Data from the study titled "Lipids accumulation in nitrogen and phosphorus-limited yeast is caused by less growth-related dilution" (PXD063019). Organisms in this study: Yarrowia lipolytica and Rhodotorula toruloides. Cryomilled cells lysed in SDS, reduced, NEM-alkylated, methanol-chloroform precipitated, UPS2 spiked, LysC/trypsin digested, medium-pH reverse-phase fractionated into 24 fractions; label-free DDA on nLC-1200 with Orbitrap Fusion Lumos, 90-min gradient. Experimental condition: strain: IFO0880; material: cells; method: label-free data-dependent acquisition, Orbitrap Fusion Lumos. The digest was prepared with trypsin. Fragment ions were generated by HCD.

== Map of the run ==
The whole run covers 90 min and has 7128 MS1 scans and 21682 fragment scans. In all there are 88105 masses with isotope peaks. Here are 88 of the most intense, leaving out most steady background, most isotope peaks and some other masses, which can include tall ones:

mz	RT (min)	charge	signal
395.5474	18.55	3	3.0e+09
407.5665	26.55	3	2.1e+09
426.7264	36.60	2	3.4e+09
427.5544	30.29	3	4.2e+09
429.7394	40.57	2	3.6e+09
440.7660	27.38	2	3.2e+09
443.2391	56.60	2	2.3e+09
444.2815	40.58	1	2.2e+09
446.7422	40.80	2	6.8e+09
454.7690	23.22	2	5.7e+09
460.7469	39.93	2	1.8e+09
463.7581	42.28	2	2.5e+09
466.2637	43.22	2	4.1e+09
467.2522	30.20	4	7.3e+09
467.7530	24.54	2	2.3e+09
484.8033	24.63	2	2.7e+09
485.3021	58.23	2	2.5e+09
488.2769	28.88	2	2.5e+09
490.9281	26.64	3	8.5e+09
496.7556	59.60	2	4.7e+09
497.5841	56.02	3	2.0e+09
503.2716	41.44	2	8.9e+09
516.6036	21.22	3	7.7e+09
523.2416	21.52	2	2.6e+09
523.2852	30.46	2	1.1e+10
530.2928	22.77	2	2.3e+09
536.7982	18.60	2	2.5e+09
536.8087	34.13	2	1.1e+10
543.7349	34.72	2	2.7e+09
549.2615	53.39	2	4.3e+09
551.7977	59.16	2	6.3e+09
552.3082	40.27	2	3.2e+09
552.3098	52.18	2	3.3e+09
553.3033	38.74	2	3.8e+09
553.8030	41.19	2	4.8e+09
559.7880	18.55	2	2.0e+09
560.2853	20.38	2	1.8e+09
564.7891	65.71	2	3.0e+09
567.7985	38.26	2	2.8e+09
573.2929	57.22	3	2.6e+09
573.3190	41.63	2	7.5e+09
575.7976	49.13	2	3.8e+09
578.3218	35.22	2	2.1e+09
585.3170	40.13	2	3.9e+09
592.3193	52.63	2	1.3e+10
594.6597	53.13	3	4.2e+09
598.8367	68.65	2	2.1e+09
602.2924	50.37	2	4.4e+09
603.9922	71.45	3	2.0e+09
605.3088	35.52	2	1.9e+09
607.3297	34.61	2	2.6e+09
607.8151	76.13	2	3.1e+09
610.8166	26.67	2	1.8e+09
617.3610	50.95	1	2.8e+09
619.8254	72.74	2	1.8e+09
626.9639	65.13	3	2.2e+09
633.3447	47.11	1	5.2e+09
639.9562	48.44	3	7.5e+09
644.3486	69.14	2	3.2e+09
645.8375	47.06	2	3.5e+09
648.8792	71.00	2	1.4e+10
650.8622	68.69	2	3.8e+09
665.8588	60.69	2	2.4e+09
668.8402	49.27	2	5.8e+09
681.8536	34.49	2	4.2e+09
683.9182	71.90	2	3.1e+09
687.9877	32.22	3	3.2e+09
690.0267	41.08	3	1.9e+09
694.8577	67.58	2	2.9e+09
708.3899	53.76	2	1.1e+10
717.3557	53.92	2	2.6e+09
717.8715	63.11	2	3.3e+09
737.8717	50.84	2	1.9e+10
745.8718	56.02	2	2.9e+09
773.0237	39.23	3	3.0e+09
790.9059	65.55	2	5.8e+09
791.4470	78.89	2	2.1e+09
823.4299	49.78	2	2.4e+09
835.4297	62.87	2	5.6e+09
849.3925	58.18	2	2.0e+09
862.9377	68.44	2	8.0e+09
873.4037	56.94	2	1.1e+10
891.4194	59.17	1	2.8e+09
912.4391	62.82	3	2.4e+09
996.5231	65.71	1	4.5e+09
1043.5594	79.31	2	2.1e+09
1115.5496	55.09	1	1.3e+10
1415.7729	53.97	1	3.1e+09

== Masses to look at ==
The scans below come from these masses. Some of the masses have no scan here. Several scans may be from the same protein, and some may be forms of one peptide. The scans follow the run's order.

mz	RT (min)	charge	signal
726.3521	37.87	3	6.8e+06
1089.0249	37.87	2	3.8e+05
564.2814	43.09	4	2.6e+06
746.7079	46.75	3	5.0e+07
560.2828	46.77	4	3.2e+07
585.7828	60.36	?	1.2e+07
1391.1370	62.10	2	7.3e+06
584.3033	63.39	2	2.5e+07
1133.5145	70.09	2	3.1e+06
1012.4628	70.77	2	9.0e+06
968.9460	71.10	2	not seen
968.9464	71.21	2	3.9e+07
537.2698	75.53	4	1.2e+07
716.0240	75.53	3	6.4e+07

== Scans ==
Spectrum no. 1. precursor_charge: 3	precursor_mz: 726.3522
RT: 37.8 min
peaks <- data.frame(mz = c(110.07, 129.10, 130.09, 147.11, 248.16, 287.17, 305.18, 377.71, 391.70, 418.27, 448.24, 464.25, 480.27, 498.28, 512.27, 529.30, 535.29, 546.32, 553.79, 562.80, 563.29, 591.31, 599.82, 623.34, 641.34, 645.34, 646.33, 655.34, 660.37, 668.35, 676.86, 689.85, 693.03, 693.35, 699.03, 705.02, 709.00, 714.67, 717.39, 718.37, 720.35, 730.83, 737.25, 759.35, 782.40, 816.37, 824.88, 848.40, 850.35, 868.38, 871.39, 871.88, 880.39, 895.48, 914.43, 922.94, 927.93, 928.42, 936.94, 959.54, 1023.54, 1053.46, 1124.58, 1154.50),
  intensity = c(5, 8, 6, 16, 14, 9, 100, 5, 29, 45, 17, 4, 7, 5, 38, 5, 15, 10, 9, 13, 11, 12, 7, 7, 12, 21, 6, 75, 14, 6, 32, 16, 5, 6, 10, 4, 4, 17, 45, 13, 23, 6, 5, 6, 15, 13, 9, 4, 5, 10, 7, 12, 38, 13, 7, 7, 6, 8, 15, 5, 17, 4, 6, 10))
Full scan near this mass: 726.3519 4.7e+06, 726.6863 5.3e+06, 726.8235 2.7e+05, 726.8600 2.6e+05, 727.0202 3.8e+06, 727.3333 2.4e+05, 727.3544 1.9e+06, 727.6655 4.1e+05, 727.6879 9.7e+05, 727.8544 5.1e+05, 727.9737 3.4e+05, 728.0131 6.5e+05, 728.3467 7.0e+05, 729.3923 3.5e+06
Candidate peptides:
1) M[+15.9949]REIVHLQTGQC[+47.9847]GNQIGTK | 90%
From: a variant or close relative of Tubulin beta chain (RHTO0S_14e04038g, A0A061BKD4)
Peak labels: 110.07 = immonium H, 129.10 = y1-H2O, 130.09 = y1-NH3, 147.11 = y1, 248.16 = y2, 287.17 = y3-H2O, 305.18 = y3, 391.70 = b6(2+), 418.27 = y4, 448.24 = b7(2+), 512.27 = b8(2+), 529.30 = y5-NH3, 546.32 = y5, 553.79 = b9-H2O(2+), 562.80 = b9(2+), 591.31 = b10(2+), 645.34 = b5, 646.33 = b11-H2O(2+), 655.34 = b11(2+), 660.37 = y6, 705.02 = prec-CH4SO(3+), 717.39 = y7, 720.35 = prec-H2O(3+), 730.83 = b12(2+), 759.35 = b13(2+), 782.40 = b6, 816.37 = b14(2+), 868.38 = y8, 871.39 = b15-H2O(2+), 871.88 = b15-NH3(2+), 880.39 = b15(2+), 895.48 = b7, 927.93 = b16-H2O(2+), 928.42 = b16-NH3(2+), 936.94 = b16(2+), 959.54 = b8-CH4SO, 1023.54 = b8, 1053.46 = y10, 1124.58 = b9, 1154.50 = y11

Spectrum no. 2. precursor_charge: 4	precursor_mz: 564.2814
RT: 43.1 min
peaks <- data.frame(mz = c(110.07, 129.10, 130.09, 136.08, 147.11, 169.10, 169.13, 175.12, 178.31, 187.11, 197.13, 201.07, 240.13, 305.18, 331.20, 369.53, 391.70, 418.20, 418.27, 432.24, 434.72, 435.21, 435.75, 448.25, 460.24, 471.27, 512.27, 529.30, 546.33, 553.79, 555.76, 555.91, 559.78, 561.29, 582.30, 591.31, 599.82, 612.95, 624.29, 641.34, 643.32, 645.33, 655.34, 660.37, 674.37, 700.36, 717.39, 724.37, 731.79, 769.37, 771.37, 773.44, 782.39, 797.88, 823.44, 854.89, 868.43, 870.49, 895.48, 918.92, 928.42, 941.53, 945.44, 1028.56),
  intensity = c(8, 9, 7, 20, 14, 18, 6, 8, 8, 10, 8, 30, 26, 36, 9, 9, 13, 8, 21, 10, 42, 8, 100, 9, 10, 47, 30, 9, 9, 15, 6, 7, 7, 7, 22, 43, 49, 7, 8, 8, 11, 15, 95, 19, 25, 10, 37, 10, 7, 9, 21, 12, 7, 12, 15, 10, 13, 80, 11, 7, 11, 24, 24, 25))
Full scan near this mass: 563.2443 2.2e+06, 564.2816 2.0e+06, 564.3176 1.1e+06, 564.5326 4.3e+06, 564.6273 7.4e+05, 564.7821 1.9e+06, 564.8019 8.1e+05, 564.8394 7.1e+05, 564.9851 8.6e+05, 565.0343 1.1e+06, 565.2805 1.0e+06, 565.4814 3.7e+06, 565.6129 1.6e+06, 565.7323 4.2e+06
Compared with scan 1, the neutral mass is about 77.06 Da heavier. The peaks in common include scan 1's b10(2+), b11(2+), y1, y3, y4, y5, y6 and y7. Moved by the same mass, divided by the ion's charge: scan 1's b12(2+) to 769.37, b13(2+) to 797.88, b14(2+) to 854.89, b15(2+) to 918.92, y8 to 945.44.
Candidate peptides:
1) M[+15.9949]REIVHLQTGQC[+125.0477]GNQIGTK | 99%
From: a variant or close relative of Tubulin beta chain (RHTO0S_14e04038g, A0A061BKD4)
Peak labels: 110.07 = immonium H, 129.10 = y1-H2O, 130.09 = y1-NH3, 147.11 = y1, 305.18 = y3, 391.70 = b6(2+), 418.27 = y4, 448.25 = b7(2+), 512.27 = b8(2+), 529.30 = y5-NH3, 546.33 = y5, 553.79 = b9-H2O(2+), 559.78 = prec-H2O(4+), 582.30 = b10-H2O(2+), 591.31 = b10(2+), 612.95 = b15(3+), 645.33 = b5, 655.34 = b11(2+), 660.37 = y6, 700.36 = y7-NH3, 717.39 = y7, 769.37 = b12(2+), 782.39 = b6, 797.88 = b13(2+), 854.89 = b14(2+), 895.48 = b7, 918.92 = b15(2+), 928.42 = y8-NH3, 945.44 = y8
Further peaks fit a co-eluting peptide: VSAPVLETPSK [z=2] - 187.11 = b2, 331.20 = y3, 432.24 = y4, 561.29 = y5, 674.37 = y6, 773.44 = y7, 870.49 = y8, 941.53 = y9, 1028.56 = y10

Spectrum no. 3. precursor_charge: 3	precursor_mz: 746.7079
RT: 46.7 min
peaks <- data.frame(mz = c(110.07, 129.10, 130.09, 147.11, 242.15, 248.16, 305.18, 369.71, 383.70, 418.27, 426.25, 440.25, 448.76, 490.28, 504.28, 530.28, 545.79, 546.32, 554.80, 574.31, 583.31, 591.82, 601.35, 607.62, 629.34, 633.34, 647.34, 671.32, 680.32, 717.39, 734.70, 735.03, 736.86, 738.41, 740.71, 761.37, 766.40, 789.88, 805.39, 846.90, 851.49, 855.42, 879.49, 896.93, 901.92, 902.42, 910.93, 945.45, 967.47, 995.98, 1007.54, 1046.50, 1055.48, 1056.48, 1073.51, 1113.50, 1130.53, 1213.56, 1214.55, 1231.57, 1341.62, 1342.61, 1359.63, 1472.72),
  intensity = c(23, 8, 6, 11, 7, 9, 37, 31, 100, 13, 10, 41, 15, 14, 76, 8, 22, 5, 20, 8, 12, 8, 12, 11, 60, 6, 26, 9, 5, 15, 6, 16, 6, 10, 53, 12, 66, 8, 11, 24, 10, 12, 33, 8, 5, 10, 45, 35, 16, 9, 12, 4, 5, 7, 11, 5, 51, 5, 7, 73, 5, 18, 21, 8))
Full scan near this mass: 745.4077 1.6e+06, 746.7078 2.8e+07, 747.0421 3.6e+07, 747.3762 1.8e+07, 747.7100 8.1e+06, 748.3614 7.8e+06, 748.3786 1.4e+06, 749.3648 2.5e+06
Compared with scan 2, this peptide measures about 15.99 Da lighter. The peaks in common include that scan's y1, y3, y4, y5, y7 and y8. Moved by the same mass, divided by the ion's charge: that scan's b5 to 629.34, b6 to 766.40, b6(2+) to 383.70, b7 to 879.49, b7(2+) to 440.25.
Candidate peptides:
1) MREIVHLQTGQC[+125.0477]GNQIGTK | 99%
From: a variant or close relative of Tubulin beta chain (RHTO0S_14e04038g, A0A061BKD4)
Peak labels: 110.07 = immonium H, 129.10 = y1-H2O, 130.09 = y1-NH3, 147.11 = y1, 242.15 = int LQ, 248.16 = y2, 305.18 = y3, 383.70 = b6(2+), 418.27 = y4, 440.25 = b7(2+), 504.28 = b8(2+), 530.28 = b4, 545.79 = b9-H2O(2+), 546.32 = y5, 554.80 = b9(2+), 574.31 = b10-H2O(2+), 583.31 = b10(2+), 601.35 = a5, 629.34 = b5, 647.34 = b11(2+), 671.32 = y12-H2O(2+), 680.32 = y12(2+), 717.39 = y7, 736.86 = y13(2+), 738.41 = a6, 740.71 = prec-H2O(3+), 761.37 = b12(2+), 766.40 = b6, 789.88 = b13(2+), 805.39 = y14(2+), 846.90 = b14(2+), 851.49 = a7, 879.49 = b7, 901.92 = b15-H2O(2+), 902.42 = b15-NH3(2+), 910.93 = b15(2+), 945.45 = y8, 967.47 = b16(2+), 995.98 = b17(2+), 1007.54 = b8, 1046.50 = b18(2+), 1056.48 = y9-NH3, 1073.51 = y9, 1113.50 = y10-NH3, 1130.53 = y10, 1213.56 = y11-H2O, 1214.55 = y11-NH3, 1231.57 = y11, 1341.62 = y12-H2O, 1342.61 = y12-NH3, 1359.63 = y12, 1472.72 = y13

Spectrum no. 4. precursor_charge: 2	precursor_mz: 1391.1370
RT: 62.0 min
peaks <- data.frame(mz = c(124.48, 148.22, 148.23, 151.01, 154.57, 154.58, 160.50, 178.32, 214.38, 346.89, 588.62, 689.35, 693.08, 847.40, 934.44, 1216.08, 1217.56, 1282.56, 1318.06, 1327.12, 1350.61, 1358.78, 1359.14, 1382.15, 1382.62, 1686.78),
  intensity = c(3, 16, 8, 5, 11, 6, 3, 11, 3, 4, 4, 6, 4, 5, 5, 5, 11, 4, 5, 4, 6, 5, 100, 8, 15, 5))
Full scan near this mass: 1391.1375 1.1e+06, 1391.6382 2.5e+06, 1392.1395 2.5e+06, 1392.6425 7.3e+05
Candidate peptides:
1) SSPMGELFRPDNM[+15.9949]VAAQSSAGNNWAK | 60%
From: Tubulin beta chain (RHTO0S_14e04038g, A0A061BKD4), if the peptide is right
Peak labels: 689.35 = y6, 847.40 = y8, 934.44 = y9, 1217.56 = b11, 1282.56 = b24(2+), 1318.06 = b25(2+), 1359.14 = prec-CH4SO(2+), 1382.15 = prec-H2O(2+), 1382.62 = prec-NH3(2+)

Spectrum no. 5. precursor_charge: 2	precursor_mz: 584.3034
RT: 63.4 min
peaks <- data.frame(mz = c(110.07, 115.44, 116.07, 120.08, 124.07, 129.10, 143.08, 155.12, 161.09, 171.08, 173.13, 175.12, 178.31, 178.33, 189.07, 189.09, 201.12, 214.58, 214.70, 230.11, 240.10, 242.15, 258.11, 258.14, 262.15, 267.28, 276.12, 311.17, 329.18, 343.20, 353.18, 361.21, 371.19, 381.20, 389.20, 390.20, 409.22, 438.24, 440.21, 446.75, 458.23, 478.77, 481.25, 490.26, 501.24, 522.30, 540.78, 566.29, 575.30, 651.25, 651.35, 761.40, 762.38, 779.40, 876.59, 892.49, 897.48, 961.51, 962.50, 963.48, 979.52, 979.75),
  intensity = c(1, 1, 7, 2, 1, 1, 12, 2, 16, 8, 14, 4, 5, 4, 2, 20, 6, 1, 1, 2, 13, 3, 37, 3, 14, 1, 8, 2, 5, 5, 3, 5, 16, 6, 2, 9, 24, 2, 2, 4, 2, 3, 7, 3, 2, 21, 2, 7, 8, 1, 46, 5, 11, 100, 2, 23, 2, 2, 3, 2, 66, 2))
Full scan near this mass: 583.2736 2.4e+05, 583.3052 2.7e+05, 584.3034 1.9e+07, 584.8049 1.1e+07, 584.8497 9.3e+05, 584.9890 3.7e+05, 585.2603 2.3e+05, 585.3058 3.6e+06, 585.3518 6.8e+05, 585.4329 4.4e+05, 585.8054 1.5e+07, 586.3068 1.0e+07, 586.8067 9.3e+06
Candidate peptides:
1) STSIQELFSR | 99%
From: a variant or close relative of Tubulin beta chain (RHTO0S_14e04038g, A0A061BKD4)
Peak labels: 120.08 = immonium F, 161.09 = a2, 171.08 = b2-H2O, 173.13 = int SI-CO, 175.12 = y1, 189.09 = b2, 201.12 = int SI, 242.15 = int IQ, 258.11 = b3-H2O, 262.15 = y2, 276.12 = b3, 329.18 = int SIQ, 361.21 = a4, 371.19 = b4-H2O, 381.20 = y6-H2O(2+), 389.20 = b4, 390.20 = y6(2+), 409.22 = y3, 438.24 = y7-NH3(2+), 446.75 = y7(2+), 458.23 = int SIQE, 481.25 = y8-H2O(2+), 490.26 = y8(2+), 522.30 = y4, 540.78 = y9(2+), 575.30 = prec-H2O(2+), 651.35 = y5, 761.40 = y6-H2O, 762.38 = y6-NH3, 779.40 = y6, 892.49 = y7, 961.51 = y8-H2O, 979.52 = y8

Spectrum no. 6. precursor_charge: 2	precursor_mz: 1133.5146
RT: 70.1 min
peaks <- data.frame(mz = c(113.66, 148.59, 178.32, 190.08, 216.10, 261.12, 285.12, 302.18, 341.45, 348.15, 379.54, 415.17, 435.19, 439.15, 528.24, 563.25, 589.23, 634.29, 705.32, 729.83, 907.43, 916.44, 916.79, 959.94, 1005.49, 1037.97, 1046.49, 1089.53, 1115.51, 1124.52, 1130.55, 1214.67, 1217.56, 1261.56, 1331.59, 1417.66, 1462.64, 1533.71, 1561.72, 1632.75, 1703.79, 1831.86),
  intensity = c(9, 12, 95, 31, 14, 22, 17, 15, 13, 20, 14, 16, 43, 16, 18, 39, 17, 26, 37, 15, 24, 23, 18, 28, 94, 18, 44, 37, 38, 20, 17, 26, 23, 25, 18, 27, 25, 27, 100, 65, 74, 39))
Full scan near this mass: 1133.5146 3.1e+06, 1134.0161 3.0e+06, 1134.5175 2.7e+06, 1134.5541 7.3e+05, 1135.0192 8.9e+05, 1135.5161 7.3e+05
Candidate peptides:
1) SSPMGELFRPDNMVAAQSSAGN | 99%
From: Tubulin beta chain (RHTO0S_14e04038g, A0A061BKD4)
Peak labels: 190.08 = y2, 216.10 = int QS, 261.12 = y3, 348.15 = y4, 435.19 = y5, 563.25 = y6, 589.23 = b6, 634.29 = y7, 705.32 = y8, 907.43 = b17-H2O(2+), 916.44 = b17(2+), 959.94 = b18(2+), 1005.49 = b9, 1037.97 = y20-NH3(2+), 1046.49 = y20(2+), 1124.52 = prec-H2O(2+), 1217.56 = b11, 1261.56 = y13, 1331.59 = b12, 1417.66 = y14, 1462.64 = b13, 1561.72 = b14, 1632.75 = b15, 1703.79 = b16, 1831.86 = b17

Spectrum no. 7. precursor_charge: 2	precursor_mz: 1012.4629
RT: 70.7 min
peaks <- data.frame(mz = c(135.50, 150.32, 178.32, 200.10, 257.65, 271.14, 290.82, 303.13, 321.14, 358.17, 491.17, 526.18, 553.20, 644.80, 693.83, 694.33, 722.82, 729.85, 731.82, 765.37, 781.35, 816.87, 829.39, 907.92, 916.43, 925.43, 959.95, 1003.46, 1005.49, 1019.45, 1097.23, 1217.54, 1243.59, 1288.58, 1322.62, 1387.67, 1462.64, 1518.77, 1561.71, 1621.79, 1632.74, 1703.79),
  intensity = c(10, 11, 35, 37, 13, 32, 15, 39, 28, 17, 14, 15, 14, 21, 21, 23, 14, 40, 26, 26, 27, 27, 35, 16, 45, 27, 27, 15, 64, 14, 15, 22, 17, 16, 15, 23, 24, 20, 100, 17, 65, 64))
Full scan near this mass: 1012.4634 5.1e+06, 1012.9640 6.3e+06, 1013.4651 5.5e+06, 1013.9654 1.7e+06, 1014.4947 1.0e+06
Relative to scan 6, this peptide measures about 242.10 Da lighter. Recurring here: that scan's b9, b13, b14, b15, b16, b17(2+) and b18(2+). Shifted by that mass, divided by the ion's charge: scan 6's y6 to 321.14 (y3 here), y13 to 1019.45 (y10 here), y20(2+) to 925.43 (y17(2+) here).
Candidate peptides:
1) SSPMGELFRPDNMVAAQSS | 99%
From: Tubulin beta chain (RHTO0S_14e04038g, A0A061BKD4)
Peak labels: 200.10 = int AQ, 271.14 = int AAQ, 303.13 = y3-H2O, 321.14 = y3, 358.17 = int AAQS, 722.82 = b13-H2O(2+), 731.82 = b13(2+), 781.35 = b14(2+), 816.87 = b15(2+), 907.92 = b17-NH3(2+), 916.43 = b17(2+), 925.43 = y17(2+), 959.95 = b18(2+), 1003.46 = prec-H2O(2+), 1005.49 = b9, 1019.45 = y10, 1322.62 = y12, 1462.64 = b13, 1561.71 = b14, 1621.79 = y15, 1632.74 = b15, 1703.79 = b16

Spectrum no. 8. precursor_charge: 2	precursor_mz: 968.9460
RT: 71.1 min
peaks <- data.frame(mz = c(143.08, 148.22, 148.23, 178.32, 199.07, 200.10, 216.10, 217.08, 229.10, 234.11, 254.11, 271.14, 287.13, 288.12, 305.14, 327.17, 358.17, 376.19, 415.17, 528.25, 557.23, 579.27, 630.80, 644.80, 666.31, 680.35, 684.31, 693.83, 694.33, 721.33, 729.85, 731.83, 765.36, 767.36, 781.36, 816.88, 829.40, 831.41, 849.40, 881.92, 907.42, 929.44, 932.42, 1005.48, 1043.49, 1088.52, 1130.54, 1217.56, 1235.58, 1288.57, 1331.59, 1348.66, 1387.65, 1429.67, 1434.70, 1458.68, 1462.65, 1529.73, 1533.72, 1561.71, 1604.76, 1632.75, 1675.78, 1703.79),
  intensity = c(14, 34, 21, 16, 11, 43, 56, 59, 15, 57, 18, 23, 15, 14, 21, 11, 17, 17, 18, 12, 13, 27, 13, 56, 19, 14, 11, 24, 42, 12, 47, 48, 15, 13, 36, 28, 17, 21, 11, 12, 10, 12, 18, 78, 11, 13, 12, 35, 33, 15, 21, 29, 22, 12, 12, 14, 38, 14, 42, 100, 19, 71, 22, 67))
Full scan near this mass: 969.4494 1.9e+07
Compared with scan 7, the neutral mass is about 87.03 Da lighter. Shared peaks include scan 7's b9, b13, b13(2+), b14, b14(2+), b15, b15(2+) and b16. Shifted by that mass, divided by the ion's charge: scan 7's y3 to 234.11 (y2 here), y10 to 932.42 (y9 here), y12 to 1235.58 (y11 here), y17(2+) to 881.92 (y16(2+) here).
Candidate peptides:
1) SSPMGELFRPDNMVAAQS | 99%
From: Tubulin beta chain (RHTO0S_14e04038g, A0A061BKD4)
Peak labels: 143.08 = int AA, 200.10 = int AQ, 216.10 = y2-H2O, 217.08 = y2-NH3, 229.10 = int PM, 234.11 = y2, 254.11 = b3-H2O, 271.14 = int AAQ, 287.13 = y3-H2O, 288.12 = y3-NH3, 305.14 = y3, 358.17 = y4-H2O, 376.19 = y4, 415.17 = int PMGE, 528.25 = int PMGEL, 666.31 = b12(2+), 684.31 = b7-H2O, 731.83 = b13(2+), 781.36 = b14(2+), 816.88 = b15(2+), 881.92 = y16(2+), 907.42 = b17-H2O(2+), 932.42 = y9, 1005.48 = b9, 1088.52 = y10, 1217.56 = b11, 1235.58 = y11, 1331.59 = b12, 1348.66 = y12, 1462.65 = b13, 1533.72 = a14, 1561.71 = b14, 1604.76 = a15, 1632.75 = b15, 1703.79 = b16

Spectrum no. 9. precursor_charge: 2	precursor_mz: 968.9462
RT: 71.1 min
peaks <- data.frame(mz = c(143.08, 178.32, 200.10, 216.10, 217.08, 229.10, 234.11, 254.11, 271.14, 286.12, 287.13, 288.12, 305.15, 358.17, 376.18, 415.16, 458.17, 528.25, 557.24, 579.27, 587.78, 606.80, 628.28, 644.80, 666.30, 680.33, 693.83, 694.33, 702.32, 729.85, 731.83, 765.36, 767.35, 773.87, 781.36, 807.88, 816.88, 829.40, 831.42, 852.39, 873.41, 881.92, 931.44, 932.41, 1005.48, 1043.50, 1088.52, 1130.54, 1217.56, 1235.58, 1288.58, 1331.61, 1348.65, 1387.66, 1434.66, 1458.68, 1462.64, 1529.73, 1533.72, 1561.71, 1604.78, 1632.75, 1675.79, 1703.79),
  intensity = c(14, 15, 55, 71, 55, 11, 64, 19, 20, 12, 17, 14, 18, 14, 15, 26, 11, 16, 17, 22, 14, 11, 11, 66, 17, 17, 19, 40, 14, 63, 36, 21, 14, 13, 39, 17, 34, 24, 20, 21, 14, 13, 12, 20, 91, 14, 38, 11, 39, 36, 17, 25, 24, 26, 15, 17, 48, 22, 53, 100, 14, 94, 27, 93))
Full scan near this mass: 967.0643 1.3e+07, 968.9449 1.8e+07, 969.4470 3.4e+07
Same precursor as scan 8 and at about the same time. Shared peaks include scan 8's y2, y3, y4, y9, y10, y11, y12 and y16(2+).
Candidate peptides:
1) SSPMGELFRPDNMVAAQS | 99%
From: Tubulin beta chain (RHTO0S_14e04038g, A0A061BKD4)
Peak labels: 143.08 = int AA, 200.10 = int AQ, 216.10 = y2-H2O, 217.08 = y2-NH3, 229.10 = int PM, 234.11 = y2, 254.11 = b3-H2O, 271.14 = int AAQ, 286.12 = int PMG, 287.13 = y3-H2O, 288.12 = y3-NH3, 305.15 = y3, 358.17 = y4-H2O, 376.18 = y4, 415.16 = int PMGE, 458.17 = int PDNM, 528.25 = int PMGEL, 557.24 = int PDNMV, 666.30 = b12(2+), 702.32 = b7, 731.83 = b13(2+), 781.36 = b14(2+), 807.88 = b15-H2O(2+), 816.88 = b15(2+), 852.39 = b16(2+), 873.41 = y16-NH3(2+), 881.92 = y16(2+), 932.41 = y9, 1005.48 = b9, 1088.52 = y10, 1217.56 = b11, 1235.58 = y11, 1331.61 = b12, 1348.65 = y12, 1434.66 = a13, 1462.64 = b13, 1533.72 = a14, 1561.71 = b14, 1632.75 = b15, 1675.79 = a16, 1703.79 = b16

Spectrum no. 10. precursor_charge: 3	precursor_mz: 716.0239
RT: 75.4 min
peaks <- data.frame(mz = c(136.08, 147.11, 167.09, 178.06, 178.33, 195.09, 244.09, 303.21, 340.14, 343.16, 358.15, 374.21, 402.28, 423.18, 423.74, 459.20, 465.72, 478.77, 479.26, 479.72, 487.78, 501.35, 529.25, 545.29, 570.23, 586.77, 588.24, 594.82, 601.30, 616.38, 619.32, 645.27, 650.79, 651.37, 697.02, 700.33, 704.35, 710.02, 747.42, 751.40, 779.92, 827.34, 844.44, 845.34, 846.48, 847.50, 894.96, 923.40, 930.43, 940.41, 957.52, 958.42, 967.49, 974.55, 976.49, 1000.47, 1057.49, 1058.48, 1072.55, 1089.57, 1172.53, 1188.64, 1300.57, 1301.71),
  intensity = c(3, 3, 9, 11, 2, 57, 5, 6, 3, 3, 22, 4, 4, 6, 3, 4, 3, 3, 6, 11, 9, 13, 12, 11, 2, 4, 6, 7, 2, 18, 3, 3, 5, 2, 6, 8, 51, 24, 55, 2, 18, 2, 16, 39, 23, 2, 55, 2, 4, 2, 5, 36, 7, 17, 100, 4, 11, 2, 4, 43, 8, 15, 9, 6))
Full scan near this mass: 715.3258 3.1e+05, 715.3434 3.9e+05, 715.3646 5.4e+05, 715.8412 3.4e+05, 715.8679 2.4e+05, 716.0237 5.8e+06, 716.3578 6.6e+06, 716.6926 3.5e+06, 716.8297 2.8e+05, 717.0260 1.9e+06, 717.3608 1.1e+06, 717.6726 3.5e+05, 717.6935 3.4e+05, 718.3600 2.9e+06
Candidate peptides:
1) GHYTEGAELVDQVMDVVRK | 99%
From: Tubulin beta chain (RHTO0S_14e04038g, A0A061BKD4)
Peak labels: 136.08 = immonium Y, 147.11 = y1, 167.09 = a2, 195.09 = b2, 244.09 = int DQ, 303.21 = y2, 340.14 = b3-H2O, 343.16 = int VDQ, 358.15 = b3, 374.21 = y6(2+), 402.28 = y3, 423.18 = b8(2+), 423.74 = y7(2+), 459.20 = b4, 478.77 = y8-H2O(2+), 479.26 = y8-NH3(2+), 479.72 = b9(2+), 487.78 = y8(2+), 501.35 = y4, 529.25 = b10(2+), 545.29 = y9(2+), 570.23 = b5-H2O, 586.77 = b11(2+), 588.24 = b5, 594.82 = y10(2+), 616.38 = y5, 645.27 = b6, 650.79 = b12(2+), 651.37 = y11(2+), 697.02 = y18(3+), 700.33 = b13(2+), 710.02 = prec-H2O(3+), 747.42 = y6, 751.40 = y13(2+), 779.92 = y14(2+), 827.34 = b8-H2O, 844.44 = y15(2+), 845.34 = b8, 846.48 = y7, 894.96 = y16(2+), 930.43 = a9, 940.41 = b9-H2O, 957.52 = y8-NH3, 958.42 = b9, 967.49 = y17-H2O(2+), 974.55 = y8, 976.49 = y17(2+), 1057.49 = b10, 1072.55 = y9-NH3, 1089.57 = y9, 1172.53 = b11, 1188.64 = y10, 1300.57 = b12, 1301.71 = y11

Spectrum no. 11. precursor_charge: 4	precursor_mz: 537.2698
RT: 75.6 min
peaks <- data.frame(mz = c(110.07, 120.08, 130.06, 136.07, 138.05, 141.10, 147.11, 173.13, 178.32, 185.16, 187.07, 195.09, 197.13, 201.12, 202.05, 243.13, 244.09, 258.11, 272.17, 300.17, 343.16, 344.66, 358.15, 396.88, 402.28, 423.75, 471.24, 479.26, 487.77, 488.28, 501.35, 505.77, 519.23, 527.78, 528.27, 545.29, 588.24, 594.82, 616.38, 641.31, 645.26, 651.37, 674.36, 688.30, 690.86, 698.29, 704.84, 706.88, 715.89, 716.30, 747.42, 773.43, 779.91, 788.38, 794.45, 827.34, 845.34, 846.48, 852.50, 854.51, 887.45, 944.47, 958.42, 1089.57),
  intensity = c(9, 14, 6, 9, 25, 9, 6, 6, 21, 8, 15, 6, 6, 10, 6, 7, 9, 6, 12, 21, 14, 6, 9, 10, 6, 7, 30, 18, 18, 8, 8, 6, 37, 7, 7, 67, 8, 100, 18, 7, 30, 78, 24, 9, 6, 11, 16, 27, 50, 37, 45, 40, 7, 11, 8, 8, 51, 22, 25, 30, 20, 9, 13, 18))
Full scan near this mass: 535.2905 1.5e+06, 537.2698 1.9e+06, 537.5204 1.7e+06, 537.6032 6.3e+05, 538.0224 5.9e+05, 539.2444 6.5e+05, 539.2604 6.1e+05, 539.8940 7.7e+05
Same neutral mass as scan 10, in a different charge state and at about the same time. The peaks in common include scan 10's y7, y7(2+), y8(2+), y9, y9(2+), y10(2+), y11(2+) and y14(2+).
Candidate peptides:
1) GHYTEGAELVDQVMDVVRK | 99%
From: Tubulin beta chain (RHTO0S_14e04038g, A0A061BKD4)
Peak labels: 110.07 = immonium H, 136.07 = immonium Y, 147.11 = y1, 187.07 = int EG, 195.09 = b2, 243.13 = int EL, 244.09 = int DQ, 258.11 = int EGA, 343.16 = int VDQ, 358.15 = b3, 396.88 = y10(3+), 402.28 = y3, 423.75 = y7(2+), 479.26 = y8-NH3(2+), 487.77 = y8(2+), 501.35 = y4, 545.29 = y9(2+), 588.24 = b5, 594.82 = y10(2+), 616.38 = y5, 645.26 = b6, 651.37 = y11(2+), 688.30 = a7, 698.29 = b7-H2O, 706.88 = y12-H2O(2+), 715.89 = y12(2+), 716.30 = b7, 747.42 = y6, 779.91 = y14(2+), 827.34 = b8-H2O, 845.34 = b8, 846.48 = y7, 958.42 = b9, 1089.57 = y9

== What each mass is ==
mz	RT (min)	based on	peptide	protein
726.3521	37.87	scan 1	M[+15.9949]REIVHLQTGQC[+47.9847]GNQIGTK	a variant or close relative of Tubulin beta chain (A0A061BKD4)
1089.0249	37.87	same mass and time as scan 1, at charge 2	M[+15.9949]REIVHLQTGQC[+47.9847]GNQIGTK	a variant or close relative of Tubulin beta chain (A0A061BKD4)
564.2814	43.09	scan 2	M[+15.9949]REIVHLQTGQC[+125.0477]GNQIGTK	a variant or close relative of Tubulin beta chain (A0A061BKD4)
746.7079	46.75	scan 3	MREIVHLQTGQC[+125.0477]GNQIGTK	a variant or close relative of Tubulin beta chain (A0A061BKD4)
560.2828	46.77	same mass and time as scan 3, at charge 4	MREIVHLQTGQC[+125.0477]GNQIGTK	a variant or close relative of Tubulin beta chain (A0A061BKD4)
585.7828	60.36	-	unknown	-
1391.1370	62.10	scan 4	SSPMGELFRPDNM[+15.9949]VAAQSSAGNNWAK (uncertain)	Tubulin beta chain (A0A061BKD4), if the peptide is right
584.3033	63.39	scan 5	STSIQELFSR	a variant or close relative of Tubulin beta chain (A0A061BKD4)
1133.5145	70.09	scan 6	SSPMGELFRPDNMVAAQSSAGN	Tubulin beta chain (A0A061BKD4)
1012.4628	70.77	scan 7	SSPMGELFRPDNMVAAQSS	Tubulin beta chain (A0A061BKD4)
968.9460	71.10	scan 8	SSPMGELFRPDNMVAAQS	Tubulin beta chain (A0A061BKD4)
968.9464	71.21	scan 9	SSPMGELFRPDNMVAAQS	Tubulin beta chain (A0A061BKD4)
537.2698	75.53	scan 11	GHYTEGAELVDQVMDVVRK	Tubulin beta chain (A0A061BKD4)
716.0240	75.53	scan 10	GHYTEGAELVDQVMDVVRK	Tubulin beta chain (A0A061BKD4)

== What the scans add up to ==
- Scans 1, 2, 3, 5, 6, 7, 8, 9, 10 and 11: 6 peptides of Tubulin beta chain (RHTO0S_14e04038g, A0A061BKD4) or of its close relatives. Scan 4 may belong here too.